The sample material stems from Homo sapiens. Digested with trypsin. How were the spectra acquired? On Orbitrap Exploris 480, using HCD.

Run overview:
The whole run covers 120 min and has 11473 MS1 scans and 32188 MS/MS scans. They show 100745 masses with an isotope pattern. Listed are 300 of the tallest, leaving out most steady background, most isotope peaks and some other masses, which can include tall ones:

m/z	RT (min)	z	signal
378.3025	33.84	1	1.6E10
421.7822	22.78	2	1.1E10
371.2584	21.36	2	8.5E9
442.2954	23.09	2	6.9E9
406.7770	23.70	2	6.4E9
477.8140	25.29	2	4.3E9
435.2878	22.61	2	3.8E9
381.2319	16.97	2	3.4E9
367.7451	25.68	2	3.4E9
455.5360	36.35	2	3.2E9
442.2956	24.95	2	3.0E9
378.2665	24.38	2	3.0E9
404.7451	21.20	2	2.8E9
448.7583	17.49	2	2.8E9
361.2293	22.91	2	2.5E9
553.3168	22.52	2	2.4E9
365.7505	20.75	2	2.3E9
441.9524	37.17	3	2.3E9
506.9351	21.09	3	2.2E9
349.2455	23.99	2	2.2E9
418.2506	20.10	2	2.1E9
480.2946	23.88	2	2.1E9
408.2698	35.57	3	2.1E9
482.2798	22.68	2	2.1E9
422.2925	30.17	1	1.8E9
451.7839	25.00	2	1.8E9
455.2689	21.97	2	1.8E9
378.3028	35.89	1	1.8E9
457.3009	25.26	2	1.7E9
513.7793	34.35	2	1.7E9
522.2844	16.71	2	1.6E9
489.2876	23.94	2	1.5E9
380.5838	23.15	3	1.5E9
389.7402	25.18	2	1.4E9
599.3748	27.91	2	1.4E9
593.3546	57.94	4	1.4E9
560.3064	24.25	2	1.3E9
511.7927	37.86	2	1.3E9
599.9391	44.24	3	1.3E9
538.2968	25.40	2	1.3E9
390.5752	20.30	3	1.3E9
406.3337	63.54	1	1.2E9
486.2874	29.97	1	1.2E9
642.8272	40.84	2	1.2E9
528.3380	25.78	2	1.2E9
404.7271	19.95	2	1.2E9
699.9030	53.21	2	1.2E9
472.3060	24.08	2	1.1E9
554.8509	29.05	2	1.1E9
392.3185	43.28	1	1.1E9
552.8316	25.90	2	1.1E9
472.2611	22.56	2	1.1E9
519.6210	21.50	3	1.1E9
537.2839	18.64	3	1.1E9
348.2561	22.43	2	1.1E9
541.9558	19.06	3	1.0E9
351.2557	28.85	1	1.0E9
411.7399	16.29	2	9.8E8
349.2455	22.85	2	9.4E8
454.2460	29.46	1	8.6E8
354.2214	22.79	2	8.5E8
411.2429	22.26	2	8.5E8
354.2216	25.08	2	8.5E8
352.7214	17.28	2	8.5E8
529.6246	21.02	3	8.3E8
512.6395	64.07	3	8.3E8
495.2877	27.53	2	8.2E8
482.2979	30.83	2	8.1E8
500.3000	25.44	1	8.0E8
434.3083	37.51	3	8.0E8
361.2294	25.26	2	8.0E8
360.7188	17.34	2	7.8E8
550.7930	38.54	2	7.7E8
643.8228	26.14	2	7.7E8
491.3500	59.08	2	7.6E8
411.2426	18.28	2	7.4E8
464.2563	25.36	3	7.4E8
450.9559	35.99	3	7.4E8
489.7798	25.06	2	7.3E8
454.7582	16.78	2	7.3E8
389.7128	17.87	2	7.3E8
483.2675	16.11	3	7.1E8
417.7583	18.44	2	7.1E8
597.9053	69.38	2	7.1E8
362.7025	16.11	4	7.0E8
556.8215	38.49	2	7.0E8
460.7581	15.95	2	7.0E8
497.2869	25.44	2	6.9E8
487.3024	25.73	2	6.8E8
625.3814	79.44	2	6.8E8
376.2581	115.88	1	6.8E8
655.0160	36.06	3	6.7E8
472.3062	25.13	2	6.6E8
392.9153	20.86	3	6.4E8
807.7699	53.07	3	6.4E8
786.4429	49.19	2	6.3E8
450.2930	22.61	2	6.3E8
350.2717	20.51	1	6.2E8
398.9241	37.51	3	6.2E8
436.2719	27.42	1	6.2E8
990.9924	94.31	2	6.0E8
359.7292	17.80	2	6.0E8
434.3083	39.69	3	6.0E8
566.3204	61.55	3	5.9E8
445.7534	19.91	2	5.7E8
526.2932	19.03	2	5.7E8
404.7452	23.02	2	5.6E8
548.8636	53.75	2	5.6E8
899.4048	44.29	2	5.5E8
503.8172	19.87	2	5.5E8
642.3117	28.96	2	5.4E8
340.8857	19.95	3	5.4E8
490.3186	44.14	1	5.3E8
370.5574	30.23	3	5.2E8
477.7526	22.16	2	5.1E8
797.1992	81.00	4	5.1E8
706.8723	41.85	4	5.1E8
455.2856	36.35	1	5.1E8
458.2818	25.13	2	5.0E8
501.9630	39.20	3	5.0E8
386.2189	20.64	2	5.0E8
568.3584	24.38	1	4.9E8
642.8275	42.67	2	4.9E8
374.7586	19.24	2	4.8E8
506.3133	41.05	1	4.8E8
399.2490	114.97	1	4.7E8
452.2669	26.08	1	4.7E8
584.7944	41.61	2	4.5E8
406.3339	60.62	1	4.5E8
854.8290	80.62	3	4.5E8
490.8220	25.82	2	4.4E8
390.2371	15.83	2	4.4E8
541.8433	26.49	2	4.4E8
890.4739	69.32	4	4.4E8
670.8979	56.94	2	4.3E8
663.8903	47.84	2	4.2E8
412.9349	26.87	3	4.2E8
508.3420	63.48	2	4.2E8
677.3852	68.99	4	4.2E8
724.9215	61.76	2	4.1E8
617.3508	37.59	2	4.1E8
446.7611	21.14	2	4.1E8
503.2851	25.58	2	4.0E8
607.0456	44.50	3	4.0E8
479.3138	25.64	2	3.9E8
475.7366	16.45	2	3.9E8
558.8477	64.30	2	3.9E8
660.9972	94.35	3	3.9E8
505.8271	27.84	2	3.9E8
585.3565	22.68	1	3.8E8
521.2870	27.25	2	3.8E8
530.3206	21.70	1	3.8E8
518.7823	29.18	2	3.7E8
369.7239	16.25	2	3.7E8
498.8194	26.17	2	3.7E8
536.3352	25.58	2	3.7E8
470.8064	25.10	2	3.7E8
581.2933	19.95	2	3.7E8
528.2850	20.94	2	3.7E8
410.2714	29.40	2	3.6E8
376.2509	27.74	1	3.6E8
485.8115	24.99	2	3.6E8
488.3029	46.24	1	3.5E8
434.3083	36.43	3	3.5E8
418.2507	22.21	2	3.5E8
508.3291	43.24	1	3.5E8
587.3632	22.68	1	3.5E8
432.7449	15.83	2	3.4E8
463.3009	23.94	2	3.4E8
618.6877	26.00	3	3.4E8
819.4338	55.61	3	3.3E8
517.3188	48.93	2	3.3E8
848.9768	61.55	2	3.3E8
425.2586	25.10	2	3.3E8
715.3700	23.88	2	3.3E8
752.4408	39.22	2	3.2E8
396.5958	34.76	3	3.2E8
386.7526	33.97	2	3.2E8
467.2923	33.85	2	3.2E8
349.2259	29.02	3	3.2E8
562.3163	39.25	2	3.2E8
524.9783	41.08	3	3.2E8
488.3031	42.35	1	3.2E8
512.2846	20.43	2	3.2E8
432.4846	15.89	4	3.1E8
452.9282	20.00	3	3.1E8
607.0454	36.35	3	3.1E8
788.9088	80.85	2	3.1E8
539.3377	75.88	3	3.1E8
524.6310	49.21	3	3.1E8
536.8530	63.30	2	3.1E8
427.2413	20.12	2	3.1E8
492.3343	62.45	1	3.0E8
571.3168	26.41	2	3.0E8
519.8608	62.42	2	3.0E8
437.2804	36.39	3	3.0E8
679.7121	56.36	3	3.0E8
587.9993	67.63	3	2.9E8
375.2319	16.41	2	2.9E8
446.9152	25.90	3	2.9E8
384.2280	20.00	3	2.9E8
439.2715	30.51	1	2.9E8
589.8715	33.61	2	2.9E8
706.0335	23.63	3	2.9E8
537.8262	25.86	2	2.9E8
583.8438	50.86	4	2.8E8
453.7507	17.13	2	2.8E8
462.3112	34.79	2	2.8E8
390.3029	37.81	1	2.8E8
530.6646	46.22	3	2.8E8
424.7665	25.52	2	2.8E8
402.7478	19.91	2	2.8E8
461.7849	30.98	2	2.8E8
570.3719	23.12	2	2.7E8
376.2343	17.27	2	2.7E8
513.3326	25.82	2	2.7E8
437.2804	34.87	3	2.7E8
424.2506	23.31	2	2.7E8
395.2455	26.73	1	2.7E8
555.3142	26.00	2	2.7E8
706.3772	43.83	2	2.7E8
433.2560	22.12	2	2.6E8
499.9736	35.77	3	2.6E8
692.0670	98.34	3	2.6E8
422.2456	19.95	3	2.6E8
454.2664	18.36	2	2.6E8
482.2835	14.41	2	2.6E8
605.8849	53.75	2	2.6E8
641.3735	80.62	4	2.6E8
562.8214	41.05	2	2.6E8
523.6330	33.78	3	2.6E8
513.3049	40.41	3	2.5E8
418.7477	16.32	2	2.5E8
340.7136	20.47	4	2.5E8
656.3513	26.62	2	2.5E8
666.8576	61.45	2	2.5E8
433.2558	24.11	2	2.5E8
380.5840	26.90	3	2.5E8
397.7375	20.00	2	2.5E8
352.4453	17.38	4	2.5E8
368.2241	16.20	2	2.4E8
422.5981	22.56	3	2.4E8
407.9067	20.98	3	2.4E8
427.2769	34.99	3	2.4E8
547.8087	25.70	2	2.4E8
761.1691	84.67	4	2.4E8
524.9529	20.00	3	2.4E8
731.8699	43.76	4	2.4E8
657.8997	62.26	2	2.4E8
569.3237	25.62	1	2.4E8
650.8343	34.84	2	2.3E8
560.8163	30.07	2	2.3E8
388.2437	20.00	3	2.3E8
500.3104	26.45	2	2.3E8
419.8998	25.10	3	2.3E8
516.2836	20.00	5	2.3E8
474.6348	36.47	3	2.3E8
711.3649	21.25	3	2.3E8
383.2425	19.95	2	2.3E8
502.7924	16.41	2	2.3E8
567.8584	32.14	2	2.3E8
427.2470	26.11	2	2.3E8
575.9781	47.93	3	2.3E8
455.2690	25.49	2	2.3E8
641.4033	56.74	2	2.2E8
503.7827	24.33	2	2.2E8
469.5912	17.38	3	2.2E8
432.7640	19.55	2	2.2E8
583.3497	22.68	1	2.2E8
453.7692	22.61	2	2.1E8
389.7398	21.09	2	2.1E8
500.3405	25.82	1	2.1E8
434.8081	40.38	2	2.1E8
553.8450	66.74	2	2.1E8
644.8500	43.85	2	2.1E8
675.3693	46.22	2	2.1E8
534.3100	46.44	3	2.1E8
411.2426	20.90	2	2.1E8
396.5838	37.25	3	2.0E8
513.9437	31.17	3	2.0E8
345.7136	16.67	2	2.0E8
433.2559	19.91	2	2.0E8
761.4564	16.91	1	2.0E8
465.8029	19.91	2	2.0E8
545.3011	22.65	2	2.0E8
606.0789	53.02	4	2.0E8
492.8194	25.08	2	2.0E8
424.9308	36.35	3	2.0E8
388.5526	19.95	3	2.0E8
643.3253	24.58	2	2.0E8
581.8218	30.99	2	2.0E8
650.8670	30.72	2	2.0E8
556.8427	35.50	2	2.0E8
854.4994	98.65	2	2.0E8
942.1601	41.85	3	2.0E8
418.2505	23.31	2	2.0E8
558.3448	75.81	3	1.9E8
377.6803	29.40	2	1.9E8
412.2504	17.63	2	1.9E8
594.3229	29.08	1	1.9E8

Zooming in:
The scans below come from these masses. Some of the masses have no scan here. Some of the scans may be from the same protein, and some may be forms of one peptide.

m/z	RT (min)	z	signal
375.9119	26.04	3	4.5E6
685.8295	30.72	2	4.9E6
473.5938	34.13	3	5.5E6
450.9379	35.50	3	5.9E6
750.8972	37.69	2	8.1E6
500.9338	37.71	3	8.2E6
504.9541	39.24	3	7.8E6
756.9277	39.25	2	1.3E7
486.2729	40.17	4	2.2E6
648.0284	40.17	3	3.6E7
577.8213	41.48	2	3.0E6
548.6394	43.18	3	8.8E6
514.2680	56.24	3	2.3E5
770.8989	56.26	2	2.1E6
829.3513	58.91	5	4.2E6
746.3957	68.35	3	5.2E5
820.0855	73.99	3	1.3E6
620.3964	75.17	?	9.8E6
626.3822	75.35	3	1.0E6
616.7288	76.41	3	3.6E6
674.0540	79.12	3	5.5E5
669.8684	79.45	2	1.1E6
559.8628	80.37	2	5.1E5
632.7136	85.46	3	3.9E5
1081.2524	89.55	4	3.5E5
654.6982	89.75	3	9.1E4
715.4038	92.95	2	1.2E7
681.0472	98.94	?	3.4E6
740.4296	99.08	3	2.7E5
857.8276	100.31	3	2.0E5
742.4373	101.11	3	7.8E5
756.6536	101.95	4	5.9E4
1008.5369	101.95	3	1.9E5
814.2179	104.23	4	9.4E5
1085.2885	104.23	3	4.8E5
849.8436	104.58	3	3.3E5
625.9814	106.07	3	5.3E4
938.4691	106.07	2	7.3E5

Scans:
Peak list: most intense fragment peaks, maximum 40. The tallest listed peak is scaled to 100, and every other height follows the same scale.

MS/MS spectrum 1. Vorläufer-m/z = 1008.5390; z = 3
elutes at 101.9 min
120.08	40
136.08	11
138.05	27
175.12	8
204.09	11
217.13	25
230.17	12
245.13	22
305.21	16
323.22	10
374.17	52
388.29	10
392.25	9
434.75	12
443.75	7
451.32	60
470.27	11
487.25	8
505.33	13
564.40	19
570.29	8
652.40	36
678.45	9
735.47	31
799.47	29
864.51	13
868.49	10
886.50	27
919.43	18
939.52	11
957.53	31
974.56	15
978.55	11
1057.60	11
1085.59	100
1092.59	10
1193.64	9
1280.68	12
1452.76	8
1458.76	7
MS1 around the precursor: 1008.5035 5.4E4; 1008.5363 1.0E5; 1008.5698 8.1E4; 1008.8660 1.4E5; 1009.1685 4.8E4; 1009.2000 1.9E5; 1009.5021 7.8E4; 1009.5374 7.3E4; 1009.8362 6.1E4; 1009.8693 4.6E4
Peak assignments: y1 = 451.32; y2 = 564.40; y3 = 678.45; y4 = 735.47; y5 = 864.51; y6 = 978.55; y7 = 1092.59; y8 = 1193.64; y9 = 1280.68; y11 = 1452.76; b1 = 392.25; b2 = 505.33; b3 = 652.40; b4 = 799.47; b5 = 886.50; b6 = 957.53; b7 = 1085.59; b10 = 1458.76; b5-H2O = 868.49; b6-H2O = 939.52; a7 = 1057.60; int PF-CO = 217.13; int PF = 245.13; int PFE = 374.17; int PFEI = 487.25; imm(F) = 120.08; tag ion = 305.21
Candidates, best first:
  (+304.21)-SLFFSAQPFEITASTNNEGNLK(+304.21) | 0.99

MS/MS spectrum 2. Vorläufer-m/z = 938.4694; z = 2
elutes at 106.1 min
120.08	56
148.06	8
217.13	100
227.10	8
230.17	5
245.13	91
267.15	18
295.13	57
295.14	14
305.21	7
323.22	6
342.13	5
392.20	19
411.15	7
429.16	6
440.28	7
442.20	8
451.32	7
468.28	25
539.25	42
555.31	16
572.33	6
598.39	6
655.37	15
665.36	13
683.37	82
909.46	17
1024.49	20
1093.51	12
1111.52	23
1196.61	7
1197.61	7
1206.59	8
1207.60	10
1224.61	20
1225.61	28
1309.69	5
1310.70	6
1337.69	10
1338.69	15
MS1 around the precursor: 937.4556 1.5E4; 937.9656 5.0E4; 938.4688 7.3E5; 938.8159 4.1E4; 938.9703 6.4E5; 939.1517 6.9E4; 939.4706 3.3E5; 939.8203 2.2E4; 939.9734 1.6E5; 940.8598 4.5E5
Peak assignments: y1 = 148.06; y2 = 295.13; y3 = 442.20; y4 = 539.25; b1 = 468.28; b2 = 555.31; b3 = 683.37; b5 = 909.46; b6 = 1024.49; b7 = 1111.52; b8 = 1224.61; b9 = 1337.69; b3-H2O = 665.36; b7-H2O = 1093.51; b8-H2O = 1206.59; a1 = 440.28; a3 = 655.37; a8 = 1196.61; a9 = 1309.69; int PF-CO = 217.13; int PE = 227.10; int PF = 245.13; int FF-CO = 267.15; int FF = 295.14; int PED = 342.13; int PFF = 392.20; int PEDS = 429.16; imm(F) = 120.08; tag ion = 305.21; a8 iso1 = 1197.61; b8-H2O iso1 = 1207.60; b8 iso1 = 1225.61; a9 iso1 = 1310.70; b9 iso1 = 1338.69
Candidates, best first:
  (+304.21)-YSQPEDSLIPFFE | 0.99

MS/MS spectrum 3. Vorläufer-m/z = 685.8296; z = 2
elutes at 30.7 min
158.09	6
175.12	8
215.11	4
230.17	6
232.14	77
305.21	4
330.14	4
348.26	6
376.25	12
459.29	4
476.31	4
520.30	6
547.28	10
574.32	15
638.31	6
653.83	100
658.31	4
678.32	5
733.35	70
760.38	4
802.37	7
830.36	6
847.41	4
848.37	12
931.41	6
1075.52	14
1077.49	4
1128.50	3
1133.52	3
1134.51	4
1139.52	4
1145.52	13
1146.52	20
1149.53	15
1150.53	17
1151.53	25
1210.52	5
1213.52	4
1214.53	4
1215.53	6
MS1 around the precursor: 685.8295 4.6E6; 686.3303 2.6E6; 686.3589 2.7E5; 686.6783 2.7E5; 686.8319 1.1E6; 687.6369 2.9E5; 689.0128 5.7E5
Peak assignments: y1 = 175.12; y2 = 232.14; y5 = 547.28; y7 = 733.35; y8 = 848.37; b1 = 376.25; b3 = 638.31; b8 = 1139.52; y1-NH3 = 158.09; y2-NH3 = 215.11; y3-NH3 = 330.14; y6-H2O = 658.31; y8-H2O = 830.36; y9-CH4SO = 931.41; b2-CH4SO = 459.29; b3-CH4SO = 574.32; b5-CH4SO = 760.38; b6-CH4SO = 847.41; b8-CH4SO = 1075.52; a1 = 348.26; precursor-CH4SO(2+) = 653.83; tag ion = 305.21
Candidates, best first:
  (+304.21)-AM(+15.99)N(+0.98)GESLDGR | 0.99

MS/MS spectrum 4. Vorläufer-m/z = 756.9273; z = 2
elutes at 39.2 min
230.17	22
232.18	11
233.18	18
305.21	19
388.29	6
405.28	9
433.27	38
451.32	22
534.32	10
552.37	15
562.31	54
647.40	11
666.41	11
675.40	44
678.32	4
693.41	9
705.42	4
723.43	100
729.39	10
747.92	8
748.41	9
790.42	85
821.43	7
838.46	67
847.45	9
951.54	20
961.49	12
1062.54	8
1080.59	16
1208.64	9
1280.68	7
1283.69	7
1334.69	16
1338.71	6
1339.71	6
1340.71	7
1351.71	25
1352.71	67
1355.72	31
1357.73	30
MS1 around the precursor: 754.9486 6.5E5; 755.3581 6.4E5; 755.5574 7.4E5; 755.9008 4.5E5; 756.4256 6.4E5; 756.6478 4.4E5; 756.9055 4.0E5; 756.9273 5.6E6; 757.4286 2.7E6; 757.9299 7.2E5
Peak assignments: y1 = 451.32; y2 = 552.37; y3 = 666.41; y4 = 723.43; y5 = 838.46; y6 = 951.54; y7 = 1080.59; b1 = 433.27; b2 = 562.31; b3 = 675.40; b4 = 790.42; b5 = 847.45; b6 = 961.49; b7 = 1062.54; y4-H2O = 705.42; y5-NH3 = 821.43; a1 = 405.28; a2 = 534.32; a3 = 647.40; precursor-H2O(2+) = 747.92; precursor-NH3(2+) = 748.41; tag ion = 305.21
Candidates, best first:
  (+304.21)-QELN(+0.98)GNTK(+304.21) | 0.99

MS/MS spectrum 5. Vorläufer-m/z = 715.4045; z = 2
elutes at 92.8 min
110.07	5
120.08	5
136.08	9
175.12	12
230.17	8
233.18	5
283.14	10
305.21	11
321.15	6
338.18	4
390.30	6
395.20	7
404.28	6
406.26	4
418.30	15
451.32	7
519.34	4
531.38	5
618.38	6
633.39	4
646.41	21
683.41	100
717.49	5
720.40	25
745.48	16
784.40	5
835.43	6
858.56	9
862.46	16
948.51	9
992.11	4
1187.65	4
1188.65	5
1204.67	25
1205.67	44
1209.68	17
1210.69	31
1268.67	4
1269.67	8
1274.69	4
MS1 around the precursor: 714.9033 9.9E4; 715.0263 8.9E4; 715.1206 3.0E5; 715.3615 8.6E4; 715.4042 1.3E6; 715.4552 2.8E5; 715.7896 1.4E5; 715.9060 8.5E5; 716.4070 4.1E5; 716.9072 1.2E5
Peak assignments: y1 = 175.12; y2 = 338.18; y6 = 784.40; b1 = 418.30; b2 = 531.38; b3 = 646.41; b4 = 745.48; b5 = 858.56; y2-NH3 = 321.15; y6-CH4SO = 720.40; y7-CH4SO = 835.43; y8-CH4SO = 948.51; a1 = 390.30; precursor-CH4SO(2+) = 683.41; imm(Y) = 136.08; tag ion = 305.21
Candidates, best first:
  (+304.21)-LIDVISM(+15.99)YR | 0.99

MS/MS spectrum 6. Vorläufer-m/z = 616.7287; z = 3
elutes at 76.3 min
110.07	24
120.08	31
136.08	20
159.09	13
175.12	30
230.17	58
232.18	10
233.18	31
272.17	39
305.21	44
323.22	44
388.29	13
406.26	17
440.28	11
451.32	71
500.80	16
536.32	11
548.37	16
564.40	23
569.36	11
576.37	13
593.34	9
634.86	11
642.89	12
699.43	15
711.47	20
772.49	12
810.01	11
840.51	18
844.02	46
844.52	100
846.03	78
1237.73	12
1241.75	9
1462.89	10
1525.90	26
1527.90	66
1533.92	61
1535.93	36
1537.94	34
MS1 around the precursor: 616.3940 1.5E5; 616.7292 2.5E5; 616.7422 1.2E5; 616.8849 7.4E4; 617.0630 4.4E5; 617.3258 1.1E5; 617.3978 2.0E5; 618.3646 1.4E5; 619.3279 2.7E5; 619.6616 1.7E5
Peak assignments: y1 = 451.32; y2 = 564.40; y3 = 711.47; y4 = 840.51; b1 = 406.26; b3 = 576.37; b5(2+) = 569.36; b6(2+) = 642.89; b7(2+) = 699.43; a3 = 548.37; imm(F) = 120.08; tag ion = 305.21
Candidates, best first:
  (+304.21)-TGLK(+304.21)EFLK(+304.21) | 0.99

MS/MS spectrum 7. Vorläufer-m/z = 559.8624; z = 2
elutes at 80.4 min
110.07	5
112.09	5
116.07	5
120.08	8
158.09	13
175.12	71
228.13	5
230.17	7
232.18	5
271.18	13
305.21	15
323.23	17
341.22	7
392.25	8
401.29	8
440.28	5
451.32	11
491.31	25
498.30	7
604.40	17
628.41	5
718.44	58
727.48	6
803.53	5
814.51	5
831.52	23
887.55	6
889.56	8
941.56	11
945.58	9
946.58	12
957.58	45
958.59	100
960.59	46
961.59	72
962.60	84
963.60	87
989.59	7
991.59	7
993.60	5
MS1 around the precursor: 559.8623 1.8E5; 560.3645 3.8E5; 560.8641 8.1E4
Peak assignments: y1 = 175.12; y3 = 401.29; y5 = 628.41; y6 = 727.48; b1 = 392.25; b2 = 491.31; b3 = 604.40; b4 = 718.44; b5 = 831.52; y1-NH3 = 158.09; y2-NH3 = 271.18; y4-NH3 = 498.30; a5 = 803.53; int INL = 341.22; imm(R-NH3) = 112.09; tag ion = 305.21
Candidates, best first:
  (+304.21)-SVINLLR | 0.99

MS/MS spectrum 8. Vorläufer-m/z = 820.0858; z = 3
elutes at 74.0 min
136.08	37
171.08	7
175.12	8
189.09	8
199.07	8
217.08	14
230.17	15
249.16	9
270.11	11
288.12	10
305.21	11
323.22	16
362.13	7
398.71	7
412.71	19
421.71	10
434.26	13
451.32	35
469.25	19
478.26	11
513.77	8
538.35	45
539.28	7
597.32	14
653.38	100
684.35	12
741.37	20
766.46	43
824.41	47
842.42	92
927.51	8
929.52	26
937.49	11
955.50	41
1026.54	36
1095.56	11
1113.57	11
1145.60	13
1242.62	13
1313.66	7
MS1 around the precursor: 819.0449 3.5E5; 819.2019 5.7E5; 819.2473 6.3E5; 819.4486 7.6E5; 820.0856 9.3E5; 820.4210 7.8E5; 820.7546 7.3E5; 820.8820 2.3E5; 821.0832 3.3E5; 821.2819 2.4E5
Peak assignments: y1 = 451.32; y2 = 538.35; y3 = 653.38; y4 = 766.46; y5 = 929.52; y7 = 1145.60; b1 = 434.26; b2 = 597.32; b3 = 684.35; b4 = 741.37; b5 = 842.42; b6 = 955.50; b7 = 1026.54; b8 = 1113.57; b9 = 1242.62; b10 = 1313.66; b5-H2O = 824.41; b6-H2O = 937.49; b8-H2O = 1095.56; a6 = 927.51; int SE-CO = 189.09; int SE-H2O = 199.07; int SE = 217.08; int ASE-H2O = 270.11; int ASE = 288.12; imm(Y) = 136.08; tag ion = 305.21
Candidates, best first:
  (+304.21)-EYSGTIASEAN(+0.98)TYLN(+0.98)SK(+304.21) | 0.95

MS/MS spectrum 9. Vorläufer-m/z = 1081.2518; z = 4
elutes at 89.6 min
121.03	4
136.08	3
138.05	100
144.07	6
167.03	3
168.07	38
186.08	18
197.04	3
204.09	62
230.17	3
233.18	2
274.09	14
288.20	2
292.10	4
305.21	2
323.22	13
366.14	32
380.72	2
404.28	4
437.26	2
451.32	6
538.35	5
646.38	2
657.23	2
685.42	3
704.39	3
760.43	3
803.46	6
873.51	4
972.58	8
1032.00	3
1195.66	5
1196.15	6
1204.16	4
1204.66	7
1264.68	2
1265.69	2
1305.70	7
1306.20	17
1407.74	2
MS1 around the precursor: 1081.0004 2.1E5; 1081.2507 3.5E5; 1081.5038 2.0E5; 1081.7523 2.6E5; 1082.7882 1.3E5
Peak assignments: y1 = 451.32; y2 = 538.35; y3 = 685.42; b1 = 404.28; b3 = 646.38; b4 = 760.43; b5 = 873.51; b6 = 972.58; b8 = 1264.68; HexNAc fragment oxonium = 138.05; HexNAc fragment oxonium = 144.07; HexNAc-2H2O oxonium = 168.07; HexNAc-H2O oxonium = 186.08; HexNAc oxonium = 204.09; NeuAc-H2O oxonium = 274.09; NeuAc oxonium = 292.10; HexHexNAc oxonium = 366.14; HexHexNAcNeuAc oxonium = 657.23; Y0(2+) = 1204.16; Y1(2+) = 1305.70; imm(Y) = 136.08; tag ion = 305.21; Y0(2+) iso1 = 1204.66; b8 iso1 = 1265.69; Y1(2+) iso1 = 1306.20
Candidates, best first:
  (+304.21)-VNQNLVYESGSLN(+1913.68)FSK(+304.21) isolated at M+1 | 0.90

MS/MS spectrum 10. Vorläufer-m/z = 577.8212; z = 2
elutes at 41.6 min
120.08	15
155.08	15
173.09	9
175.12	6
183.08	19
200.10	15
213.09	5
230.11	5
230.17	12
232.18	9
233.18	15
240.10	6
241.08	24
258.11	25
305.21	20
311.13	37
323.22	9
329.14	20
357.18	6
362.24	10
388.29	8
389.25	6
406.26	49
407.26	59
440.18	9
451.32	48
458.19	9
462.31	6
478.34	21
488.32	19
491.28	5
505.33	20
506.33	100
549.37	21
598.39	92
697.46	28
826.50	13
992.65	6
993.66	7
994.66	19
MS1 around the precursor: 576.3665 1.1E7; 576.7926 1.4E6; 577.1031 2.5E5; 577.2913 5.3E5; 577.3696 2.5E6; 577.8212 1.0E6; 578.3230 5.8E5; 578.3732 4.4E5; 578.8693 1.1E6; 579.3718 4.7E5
Peak assignments: y1 = 451.32; y2 = 598.39; y3 = 697.46; y4 = 826.50; b3 = 329.14; b4 = 458.19; b2-H2O = 183.08; b3-H2O = 311.13; b4-H2O = 440.18; a2 = 173.09; int QEV = 357.18; imm(F) = 120.08; tag ion = 305.21
Candidates, best first:
  EAQEVFK(+304.21) | 0.95

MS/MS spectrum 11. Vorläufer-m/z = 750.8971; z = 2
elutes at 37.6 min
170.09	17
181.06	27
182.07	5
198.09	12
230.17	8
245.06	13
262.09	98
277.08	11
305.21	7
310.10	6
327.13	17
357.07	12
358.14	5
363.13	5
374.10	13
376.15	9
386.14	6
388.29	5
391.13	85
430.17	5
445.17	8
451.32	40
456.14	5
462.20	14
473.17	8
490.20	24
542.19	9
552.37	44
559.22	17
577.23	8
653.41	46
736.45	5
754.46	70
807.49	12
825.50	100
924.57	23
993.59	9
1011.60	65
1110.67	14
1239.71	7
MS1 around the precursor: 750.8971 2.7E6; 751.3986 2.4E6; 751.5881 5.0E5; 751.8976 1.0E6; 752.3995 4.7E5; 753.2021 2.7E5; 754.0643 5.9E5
Peak assignments: y1 = 451.32; y2 = 552.37; y3 = 653.41; y4 = 754.46; y5 = 825.50; y6 = 924.57; y7 = 1011.60; y8 = 1110.67; y9 = 1239.71; b2 = 262.09; b3 = 391.13; b4 = 490.20; b5 = 577.23; y4-H2O = 736.45; y5-H2O = 807.49; y7-H2O = 993.59; b2-CH4SO = 198.09; b2-NH3 = 245.06; b3-CH4SO = 327.13; b3-NH3 = 374.10; b4-NH3 = 473.17; b5-H2O = 559.22; a3 = 363.13; a4 = 462.20; int M(+15.99)E = 277.08; int M(+15.99)EV-H2O = 358.14; int M(+15.99)EV = 376.15; tag ion = 305.21
Candidates, best first:
  NM(+15.99)EVSVATTTK(+304.21) | 0.99

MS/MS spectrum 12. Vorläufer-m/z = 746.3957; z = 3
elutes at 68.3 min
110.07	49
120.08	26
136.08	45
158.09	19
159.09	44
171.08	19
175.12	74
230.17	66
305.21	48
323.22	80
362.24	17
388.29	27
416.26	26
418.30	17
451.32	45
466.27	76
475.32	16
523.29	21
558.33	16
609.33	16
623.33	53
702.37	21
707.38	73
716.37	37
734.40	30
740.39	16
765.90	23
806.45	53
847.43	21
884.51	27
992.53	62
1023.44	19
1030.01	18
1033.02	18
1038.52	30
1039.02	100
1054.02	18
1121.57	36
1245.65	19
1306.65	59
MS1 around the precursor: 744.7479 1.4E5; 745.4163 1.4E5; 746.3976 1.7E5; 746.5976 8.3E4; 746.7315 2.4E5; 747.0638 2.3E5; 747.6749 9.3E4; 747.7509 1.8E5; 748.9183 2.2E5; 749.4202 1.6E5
Peak assignments: y1 = 175.12; y4 = 416.26; y6 = 707.38; y7 = 806.45; y8 = 992.53; y9 = 1121.57; y11 = 1306.65; b5(2+) = 466.27; b6(2+) = 523.29; b8 = 1245.65; b8(2+) = 623.33; b9(2+) = 716.37; b10(2+) = 765.90; b11(2+) = 847.43; y1-NH3 = 158.09; b2-NH3 = 558.33; precursor-H2O(3+) = 740.39; imm(Y) = 136.08; imm(W) = 159.09; tag ion = 305.21
Candidates, best first:
  (+304.21)-RNLQN(+0.98)NAEWVYQGAIR | 0.90

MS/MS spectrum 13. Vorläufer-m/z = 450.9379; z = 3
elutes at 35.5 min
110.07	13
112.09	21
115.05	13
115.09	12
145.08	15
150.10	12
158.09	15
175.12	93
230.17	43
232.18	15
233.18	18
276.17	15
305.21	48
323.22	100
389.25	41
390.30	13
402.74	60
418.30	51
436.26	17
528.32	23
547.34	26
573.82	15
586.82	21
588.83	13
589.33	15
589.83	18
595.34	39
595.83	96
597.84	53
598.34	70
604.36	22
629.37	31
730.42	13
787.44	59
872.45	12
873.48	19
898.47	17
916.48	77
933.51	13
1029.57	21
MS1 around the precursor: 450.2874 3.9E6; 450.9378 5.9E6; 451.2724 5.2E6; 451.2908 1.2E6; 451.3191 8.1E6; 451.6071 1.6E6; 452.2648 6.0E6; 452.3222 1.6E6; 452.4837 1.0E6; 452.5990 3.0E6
Peak assignments: y1 = 175.12; y2 = 276.17; y3 = 389.25; y7(2+) = 402.74; y8 = 933.51; b1 = 418.30; b2 = 547.34; b3 = 604.36; y1-NH3 = 158.09; y4-NH3 = 528.32; y5-NH3 = 629.37; y6-NH3 = 730.42; y7-NH3 = 787.44; y8-NH3 = 916.48; a1 = 390.30; imm(R-NH3) = 112.09; tag ion = 305.21
Candidates, best first:
  (+304.21)-LEGTTRLTR | 0.95

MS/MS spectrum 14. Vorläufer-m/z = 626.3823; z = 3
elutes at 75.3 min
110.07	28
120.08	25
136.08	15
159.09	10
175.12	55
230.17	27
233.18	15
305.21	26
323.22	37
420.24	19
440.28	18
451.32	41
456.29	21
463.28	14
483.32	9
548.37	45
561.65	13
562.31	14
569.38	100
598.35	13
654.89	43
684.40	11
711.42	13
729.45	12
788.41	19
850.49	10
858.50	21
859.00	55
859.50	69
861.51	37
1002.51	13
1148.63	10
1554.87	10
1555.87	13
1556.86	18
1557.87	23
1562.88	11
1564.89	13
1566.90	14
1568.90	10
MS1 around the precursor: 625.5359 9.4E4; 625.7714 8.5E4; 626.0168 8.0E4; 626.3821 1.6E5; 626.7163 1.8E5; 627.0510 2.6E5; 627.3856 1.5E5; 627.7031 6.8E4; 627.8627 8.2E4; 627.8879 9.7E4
Peak assignments: y1 = 175.12; y4 = 456.29; y5 = 569.38; y6 = 684.40; y10(2+) = 729.45; b1 = 420.24; b3(2+) = 483.32; b6(2+) = 654.89; b7(2+) = 711.42; tag ion = 305.21
Candidates, best first:
  (+304.21)-DLK(+304.21)VEDIPLAR | 0.99

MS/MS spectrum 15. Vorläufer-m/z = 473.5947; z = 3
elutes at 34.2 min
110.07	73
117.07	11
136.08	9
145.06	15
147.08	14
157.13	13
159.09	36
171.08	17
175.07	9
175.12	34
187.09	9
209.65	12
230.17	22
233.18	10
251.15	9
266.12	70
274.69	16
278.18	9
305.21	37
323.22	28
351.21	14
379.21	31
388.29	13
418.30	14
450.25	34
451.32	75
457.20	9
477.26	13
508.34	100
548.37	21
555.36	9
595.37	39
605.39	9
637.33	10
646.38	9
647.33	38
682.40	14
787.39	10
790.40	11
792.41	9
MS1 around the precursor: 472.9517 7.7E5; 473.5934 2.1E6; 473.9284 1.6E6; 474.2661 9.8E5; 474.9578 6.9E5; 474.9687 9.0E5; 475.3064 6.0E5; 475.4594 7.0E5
Peak assignments: y1 = 451.32; y2 = 508.34; y3 = 595.37; y4 = 682.40; b3 = 266.12; b4 = 379.21; b5 = 450.25; a4 = 351.21; int SG-CO = 117.07; int SG = 145.06; int SS-CO = 147.08; int SS = 175.07; int HI = 251.15; imm(H) = 110.07; imm(W) = 159.09; tag ion = 305.21
Candidates, best first:
  AGHIAWTSSGK(+304.21) | 0.99

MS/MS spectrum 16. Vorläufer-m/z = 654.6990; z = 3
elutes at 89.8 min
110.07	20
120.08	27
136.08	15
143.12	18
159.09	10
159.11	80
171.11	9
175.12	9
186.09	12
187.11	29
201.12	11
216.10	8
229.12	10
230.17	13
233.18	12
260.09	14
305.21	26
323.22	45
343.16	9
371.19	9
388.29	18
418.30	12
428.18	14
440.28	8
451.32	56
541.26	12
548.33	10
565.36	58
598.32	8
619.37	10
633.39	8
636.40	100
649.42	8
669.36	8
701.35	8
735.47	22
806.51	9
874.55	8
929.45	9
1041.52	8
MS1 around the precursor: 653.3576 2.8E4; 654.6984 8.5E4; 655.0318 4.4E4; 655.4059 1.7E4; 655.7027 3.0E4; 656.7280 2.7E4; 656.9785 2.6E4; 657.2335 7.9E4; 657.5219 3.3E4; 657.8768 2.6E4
Peak assignments: y1 = 451.32; y2 = 565.36; y3 = 636.40; y4 = 735.47; y5 = 806.51; b2 = 187.11; b8 = 701.35; b10 = 929.45; y2-NH3 = 548.33; y3-NH3 = 619.37; b5-H2O = 428.18; b6-H2O = 541.26; a2 = 159.11; int GI-CO = 143.12; int GI = 171.11; int NA = 186.09; int LD-CO = 201.12; int LD = 229.12; int SDG = 260.09; int DLN = 343.16; int AALD = 371.19; tag ion = 305.21
Candidates, best first:
  SVSDGIAALDLNAVANK(+304.21) | 0.99

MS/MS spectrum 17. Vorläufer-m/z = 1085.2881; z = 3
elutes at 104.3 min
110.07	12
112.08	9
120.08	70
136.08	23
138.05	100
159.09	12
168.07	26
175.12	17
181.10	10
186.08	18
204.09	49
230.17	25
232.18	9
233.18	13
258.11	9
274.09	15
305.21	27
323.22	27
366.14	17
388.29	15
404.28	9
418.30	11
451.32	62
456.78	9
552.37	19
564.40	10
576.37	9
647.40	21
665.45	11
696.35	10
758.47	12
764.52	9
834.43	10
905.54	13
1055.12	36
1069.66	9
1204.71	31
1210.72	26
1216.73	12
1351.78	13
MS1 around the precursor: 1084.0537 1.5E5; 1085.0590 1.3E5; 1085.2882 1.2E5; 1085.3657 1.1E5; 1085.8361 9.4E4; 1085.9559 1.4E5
Peak assignments: y1 = 451.32; y2 = 552.37; y3 = 665.45; y4 = 764.52; y8 = 1204.71; y9 = 1351.78; y13(2+) = 1055.12; y16(2+) = 1210.72; b8 = 834.43; b3-H2O = 258.11; int PEVK(+304.21) = 758.47; int PEVK(+304.21)F = 905.54; imm(F) = 120.08; tag ion = 305.21
Candidates, best first:
  TSSFALNLPTLPEVK(+304.21)FPEVDVLTK(+304.21) | 0.90

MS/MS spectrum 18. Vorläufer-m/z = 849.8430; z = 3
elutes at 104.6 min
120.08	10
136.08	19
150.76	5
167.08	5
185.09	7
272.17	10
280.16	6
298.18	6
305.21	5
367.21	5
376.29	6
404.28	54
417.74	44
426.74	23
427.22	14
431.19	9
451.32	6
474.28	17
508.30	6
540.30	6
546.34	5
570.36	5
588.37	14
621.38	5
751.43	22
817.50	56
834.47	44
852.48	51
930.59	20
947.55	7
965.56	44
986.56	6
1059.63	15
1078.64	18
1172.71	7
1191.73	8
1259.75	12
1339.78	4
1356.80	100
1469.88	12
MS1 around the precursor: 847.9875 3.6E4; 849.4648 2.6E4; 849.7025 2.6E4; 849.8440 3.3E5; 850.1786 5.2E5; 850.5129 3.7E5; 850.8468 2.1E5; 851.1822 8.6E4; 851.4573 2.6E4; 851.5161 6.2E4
Peak assignments: y2 = 272.17; y4 = 508.30; y5 = 621.38; y7 = 817.50; y8 = 930.59; y9 = 1059.63; y10 = 1172.71; y11 = 1259.75; y12 = 1356.80; y13 = 1469.88; b1 = 404.28; b3 = 588.37; b4 = 751.43; b5 = 852.48; b6 = 965.56; b7 = 1078.64; b8 = 1191.73; y12-NH3 = 1339.78; b3-H2O = 570.36; b5-H2O = 834.47; b6-H2O = 947.55; a1 = 376.29; int PS-H2O = 167.08; int PS = 185.09; int LPS-H2O = 280.16; int LPS = 298.18; int PSLE = 427.22; int PSLEL = 540.30; int PVLHV = 546.34; imm(Y) = 136.08; tag ion = 305.21
Candidates, best first:
  (+304.21)-VPSYTLILPSLELPVLHVPR | 0.99

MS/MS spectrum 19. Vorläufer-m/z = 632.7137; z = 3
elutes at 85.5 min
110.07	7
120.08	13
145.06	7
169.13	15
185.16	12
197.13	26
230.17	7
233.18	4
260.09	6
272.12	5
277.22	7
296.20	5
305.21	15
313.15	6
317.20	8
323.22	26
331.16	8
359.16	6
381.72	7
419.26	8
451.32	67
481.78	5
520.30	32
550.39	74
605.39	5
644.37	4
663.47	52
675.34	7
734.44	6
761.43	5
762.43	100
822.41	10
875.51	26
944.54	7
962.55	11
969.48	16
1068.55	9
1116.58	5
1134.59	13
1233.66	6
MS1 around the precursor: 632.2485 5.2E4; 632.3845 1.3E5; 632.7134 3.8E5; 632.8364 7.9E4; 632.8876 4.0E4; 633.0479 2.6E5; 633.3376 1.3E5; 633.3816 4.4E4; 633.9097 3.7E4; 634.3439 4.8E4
Peak assignments: y1 = 451.32; y2 = 550.39; y3 = 663.47; b1 = 419.26; b2 = 520.30; b4 = 762.43; b5 = 875.51; b6 = 962.55; b8 = 1134.59; b9 = 1233.66; b6-H2O = 944.54; b8-H2O = 1116.58; a3 = 605.39; a4 = 734.44; int SN(+0.98)G = 260.09; int N(+0.98)GV = 272.12; int SN(+0.98)GV = 359.16; tag ion = 305.21
Candidates, best first:
  (+304.21)-NTLELSN(+0.98)GVIVK(+304.21) | 0.95

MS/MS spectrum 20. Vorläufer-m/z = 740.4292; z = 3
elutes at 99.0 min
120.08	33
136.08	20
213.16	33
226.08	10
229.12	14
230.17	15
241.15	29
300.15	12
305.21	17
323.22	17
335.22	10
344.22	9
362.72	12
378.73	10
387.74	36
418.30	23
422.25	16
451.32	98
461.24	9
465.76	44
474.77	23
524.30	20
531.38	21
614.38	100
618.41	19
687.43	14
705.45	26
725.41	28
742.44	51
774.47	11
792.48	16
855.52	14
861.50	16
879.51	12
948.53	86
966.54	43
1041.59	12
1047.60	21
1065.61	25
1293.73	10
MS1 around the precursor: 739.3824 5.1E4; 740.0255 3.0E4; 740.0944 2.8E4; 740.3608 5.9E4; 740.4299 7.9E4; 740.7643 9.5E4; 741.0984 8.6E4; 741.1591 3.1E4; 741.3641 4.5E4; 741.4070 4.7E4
Peak assignments: y1 = 451.32; y2 = 614.38; y3 = 742.44; y4 = 855.52; y6 = 1041.59; b1 = 418.30; b2 = 531.38; b3 = 618.41; b4 = 705.45; b5 = 792.48; b6 = 879.51; b7 = 966.54; b8 = 1065.61; b10 = 1293.73; y3-NH3 = 725.41; b4-H2O = 687.43; b5-H2O = 774.47; b6-H2O = 861.50; b7-H2O = 948.53; b8-H2O = 1047.60; int VI = 213.16; int ID = 229.12; int IDA = 300.15; imm(Y) = 136.08; tag ion = 305.21
Candidates, best first:
  (+304.21)-LLSSSSSVIDALQYK(+304.21) | 0.99

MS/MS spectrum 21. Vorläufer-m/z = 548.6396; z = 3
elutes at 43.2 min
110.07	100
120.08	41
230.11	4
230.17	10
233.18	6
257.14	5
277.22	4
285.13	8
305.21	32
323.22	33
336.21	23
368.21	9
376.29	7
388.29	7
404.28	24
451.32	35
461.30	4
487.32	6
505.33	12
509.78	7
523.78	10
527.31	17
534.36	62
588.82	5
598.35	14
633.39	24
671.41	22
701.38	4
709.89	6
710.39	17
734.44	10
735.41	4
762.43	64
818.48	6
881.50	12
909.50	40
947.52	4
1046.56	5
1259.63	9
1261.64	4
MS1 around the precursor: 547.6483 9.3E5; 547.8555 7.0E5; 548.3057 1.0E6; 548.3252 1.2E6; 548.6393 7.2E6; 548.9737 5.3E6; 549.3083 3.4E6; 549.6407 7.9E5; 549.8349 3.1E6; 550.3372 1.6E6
Peak assignments: y1 = 451.32; y2 = 598.35; y3 = 735.41; y3(2+) = 368.21; b1 = 404.28; b2 = 505.33; b3 = 633.39; b4 = 762.43; b5 = 909.50; b6 = 1046.56; b6(2+) = 523.78; y2-CH4SO = 534.36; y3-CH4SO = 671.41; y3-CH4SO(2+) = 336.21; y4-CH4SO = 818.48; y5-CH4SO = 947.52; b2-H2O = 487.32; a1 = 376.29; a4 = 734.44; a5 = 881.50; precursor-CH4SO(3+) = 527.31; int TQ = 230.11; int FH-CO = 257.14; int FH = 285.13; imm(H) = 110.07; imm(F) = 120.08; tag ion = 305.21
Candidates, best first:
  (+304.21)-VTQEFHM(+15.99)K(+304.21) | 0.99

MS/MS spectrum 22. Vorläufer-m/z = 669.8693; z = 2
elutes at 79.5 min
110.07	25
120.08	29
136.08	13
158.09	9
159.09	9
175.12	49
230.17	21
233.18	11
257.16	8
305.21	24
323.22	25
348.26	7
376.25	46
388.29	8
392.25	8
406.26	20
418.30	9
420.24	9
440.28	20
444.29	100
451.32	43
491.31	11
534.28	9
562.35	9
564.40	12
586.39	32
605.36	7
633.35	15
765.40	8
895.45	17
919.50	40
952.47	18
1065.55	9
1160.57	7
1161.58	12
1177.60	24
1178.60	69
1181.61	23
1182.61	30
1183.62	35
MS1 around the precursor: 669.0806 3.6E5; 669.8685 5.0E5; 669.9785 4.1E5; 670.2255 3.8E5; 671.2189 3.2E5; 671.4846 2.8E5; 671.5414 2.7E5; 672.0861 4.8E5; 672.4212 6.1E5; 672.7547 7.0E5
Peak assignments: y1 = 175.12; y4 = 444.29; y8 = 919.50; b1 = 420.24; b2 = 534.28; b3 = 633.35; b5 = 895.45; b6 = 952.47; b7 = 1065.55; y1-NH3 = 158.09; y2-NH3 = 257.16; a1 = 392.25; a3 = 605.36; imm(F) = 120.08; tag ion = 305.21
Candidates, best first:
  (+304.21)-DNVFDGLVR | 0.99

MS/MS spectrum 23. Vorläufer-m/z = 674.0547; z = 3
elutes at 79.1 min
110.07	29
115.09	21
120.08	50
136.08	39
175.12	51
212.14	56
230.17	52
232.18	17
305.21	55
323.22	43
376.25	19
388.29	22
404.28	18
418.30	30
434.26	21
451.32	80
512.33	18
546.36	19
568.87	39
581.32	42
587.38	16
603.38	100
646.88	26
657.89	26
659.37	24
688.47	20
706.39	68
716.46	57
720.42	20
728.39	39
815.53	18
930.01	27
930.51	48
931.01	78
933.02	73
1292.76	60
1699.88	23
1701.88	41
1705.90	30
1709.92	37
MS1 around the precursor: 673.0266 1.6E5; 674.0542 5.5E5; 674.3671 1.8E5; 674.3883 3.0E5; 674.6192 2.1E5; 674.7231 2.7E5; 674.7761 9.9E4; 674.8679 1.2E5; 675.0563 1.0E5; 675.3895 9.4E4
Peak assignments: y1 = 175.12; y6 = 706.39; y9 = 1292.76; y9(2+) = 646.88; y10(2+) = 720.42; b2 = 581.32; b3 = 728.39; b6(2+) = 657.89; int PGK(+304.21) = 587.38; imm(F) = 120.08; imm(Y) = 136.08; tag ion = 305.21
Candidates, best first:
  (+304.21)-FQ(+0.98)FPGK(+304.21)PGIYTR | 0.60
  something else | 0.40

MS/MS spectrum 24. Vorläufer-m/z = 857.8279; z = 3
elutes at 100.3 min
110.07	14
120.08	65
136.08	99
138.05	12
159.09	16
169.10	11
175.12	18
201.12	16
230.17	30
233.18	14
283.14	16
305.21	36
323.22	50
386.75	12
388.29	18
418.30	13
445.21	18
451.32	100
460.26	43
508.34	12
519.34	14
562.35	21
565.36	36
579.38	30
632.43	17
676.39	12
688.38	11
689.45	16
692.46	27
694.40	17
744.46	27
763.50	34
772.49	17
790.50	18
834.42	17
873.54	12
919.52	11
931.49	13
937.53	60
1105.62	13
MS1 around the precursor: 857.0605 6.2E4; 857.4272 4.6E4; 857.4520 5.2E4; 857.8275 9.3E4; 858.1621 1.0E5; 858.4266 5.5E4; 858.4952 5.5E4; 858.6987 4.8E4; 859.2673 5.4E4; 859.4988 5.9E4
Peak assignments: y1 = 451.32; y2 = 579.38; y3 = 692.46; y4 = 763.50; b2 = 519.34; b3 = 632.43; b4 = 689.45; b5 = 790.50; b6 = 937.53; b8 = 1105.62; y2-NH3 = 562.35; b5-H2O = 772.49; b6-CH4SO = 873.54; b6-H2O = 919.52; int PA = 169.10; int SL = 201.12; int PAFE = 445.21; imm(F) = 120.08; tag ion = 305.21
Candidates, best first:
  (+304.21)-TILGTM(+15.99)PAFEVSLQALQK(+304.21) | 0.99

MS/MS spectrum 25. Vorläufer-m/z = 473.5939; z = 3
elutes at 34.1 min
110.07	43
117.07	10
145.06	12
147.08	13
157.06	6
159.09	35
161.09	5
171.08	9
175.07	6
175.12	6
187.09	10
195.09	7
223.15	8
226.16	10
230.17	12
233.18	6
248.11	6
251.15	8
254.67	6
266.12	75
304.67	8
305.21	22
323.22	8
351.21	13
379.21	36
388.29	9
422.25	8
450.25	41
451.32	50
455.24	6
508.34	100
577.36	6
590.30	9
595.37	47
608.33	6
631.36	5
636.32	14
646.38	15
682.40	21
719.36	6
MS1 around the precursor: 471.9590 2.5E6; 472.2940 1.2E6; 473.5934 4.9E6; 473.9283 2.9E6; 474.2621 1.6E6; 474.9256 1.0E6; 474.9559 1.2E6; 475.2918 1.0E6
The same precursor as scan 15 and at about the same time. The peaks in common include that scan's b3, b4, b5, y1, y2, y3 and y4.
Peak assignments: y1 = 451.32; y1(2+) = 226.16; y2 = 508.34; y2(2+) = 254.67; y3 = 595.37; y4 = 682.40; b3 = 266.12; b4 = 379.21; b5 = 450.25; b6 = 636.32; y3-H2O = 577.36; b3-H2O = 248.11; b7-H2O = 719.36; a4 = 351.21; a5 = 422.25; a6 = 608.33; int SG-CO = 117.07; int SG = 145.06; int SS-CO = 147.08; int SS-H2O = 157.06; int SS = 175.07; int GH = 195.09; int HI-CO = 223.15; int HI = 251.15; imm(H) = 110.07; imm(W) = 159.09; tag ion = 305.21
Candidates, best first:
  AGHIAWTSSGK(+304.21) | 0.99

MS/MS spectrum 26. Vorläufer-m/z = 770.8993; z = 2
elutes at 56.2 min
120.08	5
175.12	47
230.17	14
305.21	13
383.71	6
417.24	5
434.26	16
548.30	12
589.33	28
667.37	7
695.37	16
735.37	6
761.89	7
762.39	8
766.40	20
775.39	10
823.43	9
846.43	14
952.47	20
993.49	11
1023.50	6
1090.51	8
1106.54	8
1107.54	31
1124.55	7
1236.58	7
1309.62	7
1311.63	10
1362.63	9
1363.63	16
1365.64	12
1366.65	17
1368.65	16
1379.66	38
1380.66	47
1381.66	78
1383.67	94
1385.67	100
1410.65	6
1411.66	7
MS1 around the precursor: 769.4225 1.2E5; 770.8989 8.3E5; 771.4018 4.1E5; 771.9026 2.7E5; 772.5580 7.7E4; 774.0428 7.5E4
Peak assignments: y1 = 175.12; y3 = 417.24; y5 = 589.33; y7 = 775.39; y8 = 846.43; y9 = 993.49; y10 = 1107.54; b1 = 434.26; b2 = 548.30; b3 = 695.37; b4 = 766.40; b5 = 823.43; b6 = 952.47; b7 = 1023.50; b8 = 1124.55; y10-NH3 = 1090.51; b8-H2O = 1106.54; a3 = 667.37; precursor-H2O(2+) = 761.89; precursor-NH3(2+) = 762.39; imm(F) = 120.08; tag ion = 305.21
Candidates, best first:
  (+304.21)-ENFAGEATLQ(+0.98)R | 0.98

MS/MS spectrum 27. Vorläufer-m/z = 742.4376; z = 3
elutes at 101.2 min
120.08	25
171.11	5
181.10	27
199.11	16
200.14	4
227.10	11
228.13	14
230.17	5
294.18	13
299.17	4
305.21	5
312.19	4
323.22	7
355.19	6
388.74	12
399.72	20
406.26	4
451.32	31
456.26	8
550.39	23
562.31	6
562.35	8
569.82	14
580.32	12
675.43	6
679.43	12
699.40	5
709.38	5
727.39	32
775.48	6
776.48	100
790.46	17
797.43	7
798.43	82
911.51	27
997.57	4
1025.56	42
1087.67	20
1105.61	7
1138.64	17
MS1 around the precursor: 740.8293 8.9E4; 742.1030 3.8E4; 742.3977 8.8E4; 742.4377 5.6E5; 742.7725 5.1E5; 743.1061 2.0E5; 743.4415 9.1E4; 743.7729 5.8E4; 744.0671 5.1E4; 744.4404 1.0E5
Peak assignments: y1 = 451.32; y2 = 550.39; y3 = 679.43; y4 = 776.48; y4(2+) = 388.74; y7 = 1087.67; b1 = 406.26; b3 = 580.32; b4 = 727.39; b5 = 798.43; b6 = 911.51; b7 = 1025.56; b8 = 1138.64; b3-H2O = 562.31; b4-H2O = 709.38; a4 = 699.40; a7 = 997.57; int PT-CO = 171.11; int PT-H2O = 181.10; int PT = 199.11; int LN-CO = 200.14; int PE = 227.10; int LN = 228.13; int LPT-H2O = 294.18; int ALN = 299.17; int LPT = 312.19; imm(F) = 120.08; tag ion = 305.21
Candidates, best first:
  (+304.21)-TSSFALNLPTLPEVK(+304.21) | 0.99

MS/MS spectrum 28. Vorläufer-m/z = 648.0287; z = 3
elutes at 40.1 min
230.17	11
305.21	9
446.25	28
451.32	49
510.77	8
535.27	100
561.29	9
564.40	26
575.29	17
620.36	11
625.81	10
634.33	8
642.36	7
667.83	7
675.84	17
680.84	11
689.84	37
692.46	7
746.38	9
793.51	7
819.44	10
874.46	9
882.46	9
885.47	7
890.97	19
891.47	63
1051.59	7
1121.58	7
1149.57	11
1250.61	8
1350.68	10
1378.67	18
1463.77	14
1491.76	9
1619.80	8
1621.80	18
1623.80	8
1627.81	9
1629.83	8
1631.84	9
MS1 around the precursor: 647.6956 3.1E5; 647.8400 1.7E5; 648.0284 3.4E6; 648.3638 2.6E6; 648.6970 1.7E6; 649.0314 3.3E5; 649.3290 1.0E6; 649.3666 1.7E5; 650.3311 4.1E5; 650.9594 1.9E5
Peak assignments: y1 = 451.32; y2 = 564.40; y3 = 692.46; y4 = 793.51; y6 = 1051.59; b5(2+) = 446.25; b6(2+) = 510.77; b7 = 1149.57; b7(2+) = 575.29; b8 = 1250.61; b8(2+) = 625.81; b9 = 1378.67; b9(2+) = 689.84; b10 = 1491.76; b10(2+) = 746.38; b5-NH3 = 874.46; b9-H2O(2+) = 680.84; a7 = 1121.58; a9 = 1350.68; a10 = 1463.77; precursor-NH3(3+) = 642.36; tag ion = 305.21
Candidates, best first:
  (+304.21)-VRESDEETQIK(+304.21) | 0.99

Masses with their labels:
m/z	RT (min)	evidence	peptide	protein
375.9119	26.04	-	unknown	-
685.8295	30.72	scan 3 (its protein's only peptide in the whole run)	(+304.21)-AM(+15.99)N(+0.98)GESLDGR	RBM3 (rests on one peptide)
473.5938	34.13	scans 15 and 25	AGHIAWTSSGK(+304.21)	APOB
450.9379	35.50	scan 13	(+304.21)-LEGTTRLTR	APOB
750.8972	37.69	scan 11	NM(+15.99)EVSVATTTK(+304.21)	APOB
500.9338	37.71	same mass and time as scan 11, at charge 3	NM(+15.99)EVSVATTTK(+304.21)	APOB
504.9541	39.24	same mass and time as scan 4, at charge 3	(+304.21)-QELN(+0.98)GNTK(+304.21)	APOB
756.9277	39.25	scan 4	(+304.21)-QELN(+0.98)GNTK(+304.21)	APOB
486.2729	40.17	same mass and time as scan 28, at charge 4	(+304.21)-VRESDEETQIK(+304.21)	APOB
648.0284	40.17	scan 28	(+304.21)-VRESDEETQIK(+304.21)	APOB
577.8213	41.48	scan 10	EAQEVFK(+304.21)	APOB
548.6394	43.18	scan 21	(+304.21)-VTQEFHM(+15.99)K(+304.21)	APOB
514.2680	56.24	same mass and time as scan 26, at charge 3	(+304.21)-ENFAGEATLQ(+0.98)R	APOB
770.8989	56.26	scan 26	(+304.21)-ENFAGEATLQ(+0.98)R	APOB
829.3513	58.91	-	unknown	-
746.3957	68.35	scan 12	(+304.21)-RNLQN(+0.98)NAEWVYQGAIR	APOB
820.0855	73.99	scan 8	(+304.21)-EYSGTIASEAN(+0.98)TYLN(+0.98)SK(+304.21)	APOB
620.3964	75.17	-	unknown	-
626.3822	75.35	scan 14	(+304.21)-DLK(+304.21)VEDIPLAR	APOB
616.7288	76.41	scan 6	(+304.21)-TGLK(+304.21)EFLK(+304.21)	APOB
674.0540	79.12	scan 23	(+304.21)-FQ(+0.98)FPGK(+304.21)PGIYTR (uncertain)	APOB, if the peptide is right
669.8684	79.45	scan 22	(+304.21)-DNVFDGLVR	APOB
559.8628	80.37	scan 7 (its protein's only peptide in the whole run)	(+304.21)-SVINLLR	RPE (or a close relative) (rests on one peptide)
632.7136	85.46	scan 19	(+304.21)-NTLELSN(+0.98)GVIVK(+304.21)	APOB
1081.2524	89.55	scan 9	(+304.21)-VNQNLVYESGSLN(+1913.68)FSK(+304.21) isolated at M+1	APOB
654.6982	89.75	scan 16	SVSDGIAALDLNAVANK(+304.21)	APOB
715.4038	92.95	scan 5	(+304.21)-LIDVISM(+15.99)YR	APOB
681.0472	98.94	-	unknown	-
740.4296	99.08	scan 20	(+304.21)-LLSSSSSVIDALQYK(+304.21)	APOB
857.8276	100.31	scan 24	(+304.21)-TILGTM(+15.99)PAFEVSLQALQK(+304.21)	APOB
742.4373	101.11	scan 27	(+304.21)-TSSFALNLPTLPEVK(+304.21)	APOB
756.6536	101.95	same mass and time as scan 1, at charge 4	(+304.21)-SLFFSAQPFEITASTNNEGNLK(+304.21)	APOB
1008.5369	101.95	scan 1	(+304.21)-SLFFSAQPFEITASTNNEGNLK(+304.21)	APOB
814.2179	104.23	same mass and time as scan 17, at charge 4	TSSFALNLPTLPEVK(+304.21)FPEVDVLTK(+304.21)	APOB
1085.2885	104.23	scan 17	TSSFALNLPTLPEVK(+304.21)FPEVDVLTK(+304.21)	APOB
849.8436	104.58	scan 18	(+304.21)-VPSYTLILPSLELPVLHVPR	APOB
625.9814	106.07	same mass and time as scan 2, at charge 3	(+304.21)-YSQPEDSLIPFFE	APOB
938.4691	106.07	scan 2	(+304.21)-YSQPEDSLIPFFE	APOB

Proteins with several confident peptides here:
- Scans 1, 2, 4, 5, 6, 8, 9, 10, 11, 12, 13, 14, 15, 16, 17, 18, 19, 20, 21, 22, 24, 25, 26, 27 and 28: 24 peptides of Apolipoprotein B-100 (APOB, P04114). These scans cover residues 2592-2609, 2695-2705, 2865-2876, 2916-2926, 2970-2985, 3036-3057, 3156-3163, 3292-3311, 3366-3389, 3420-3430, 3442-3449, 3508-3524, 3548-3558, 3776-3812, 3830-3846, 4045-4055, 4106-4121, 4169-4185, 4262-4270 and 4279-4285 of its 4563 residues. Scan 23 may belong here too.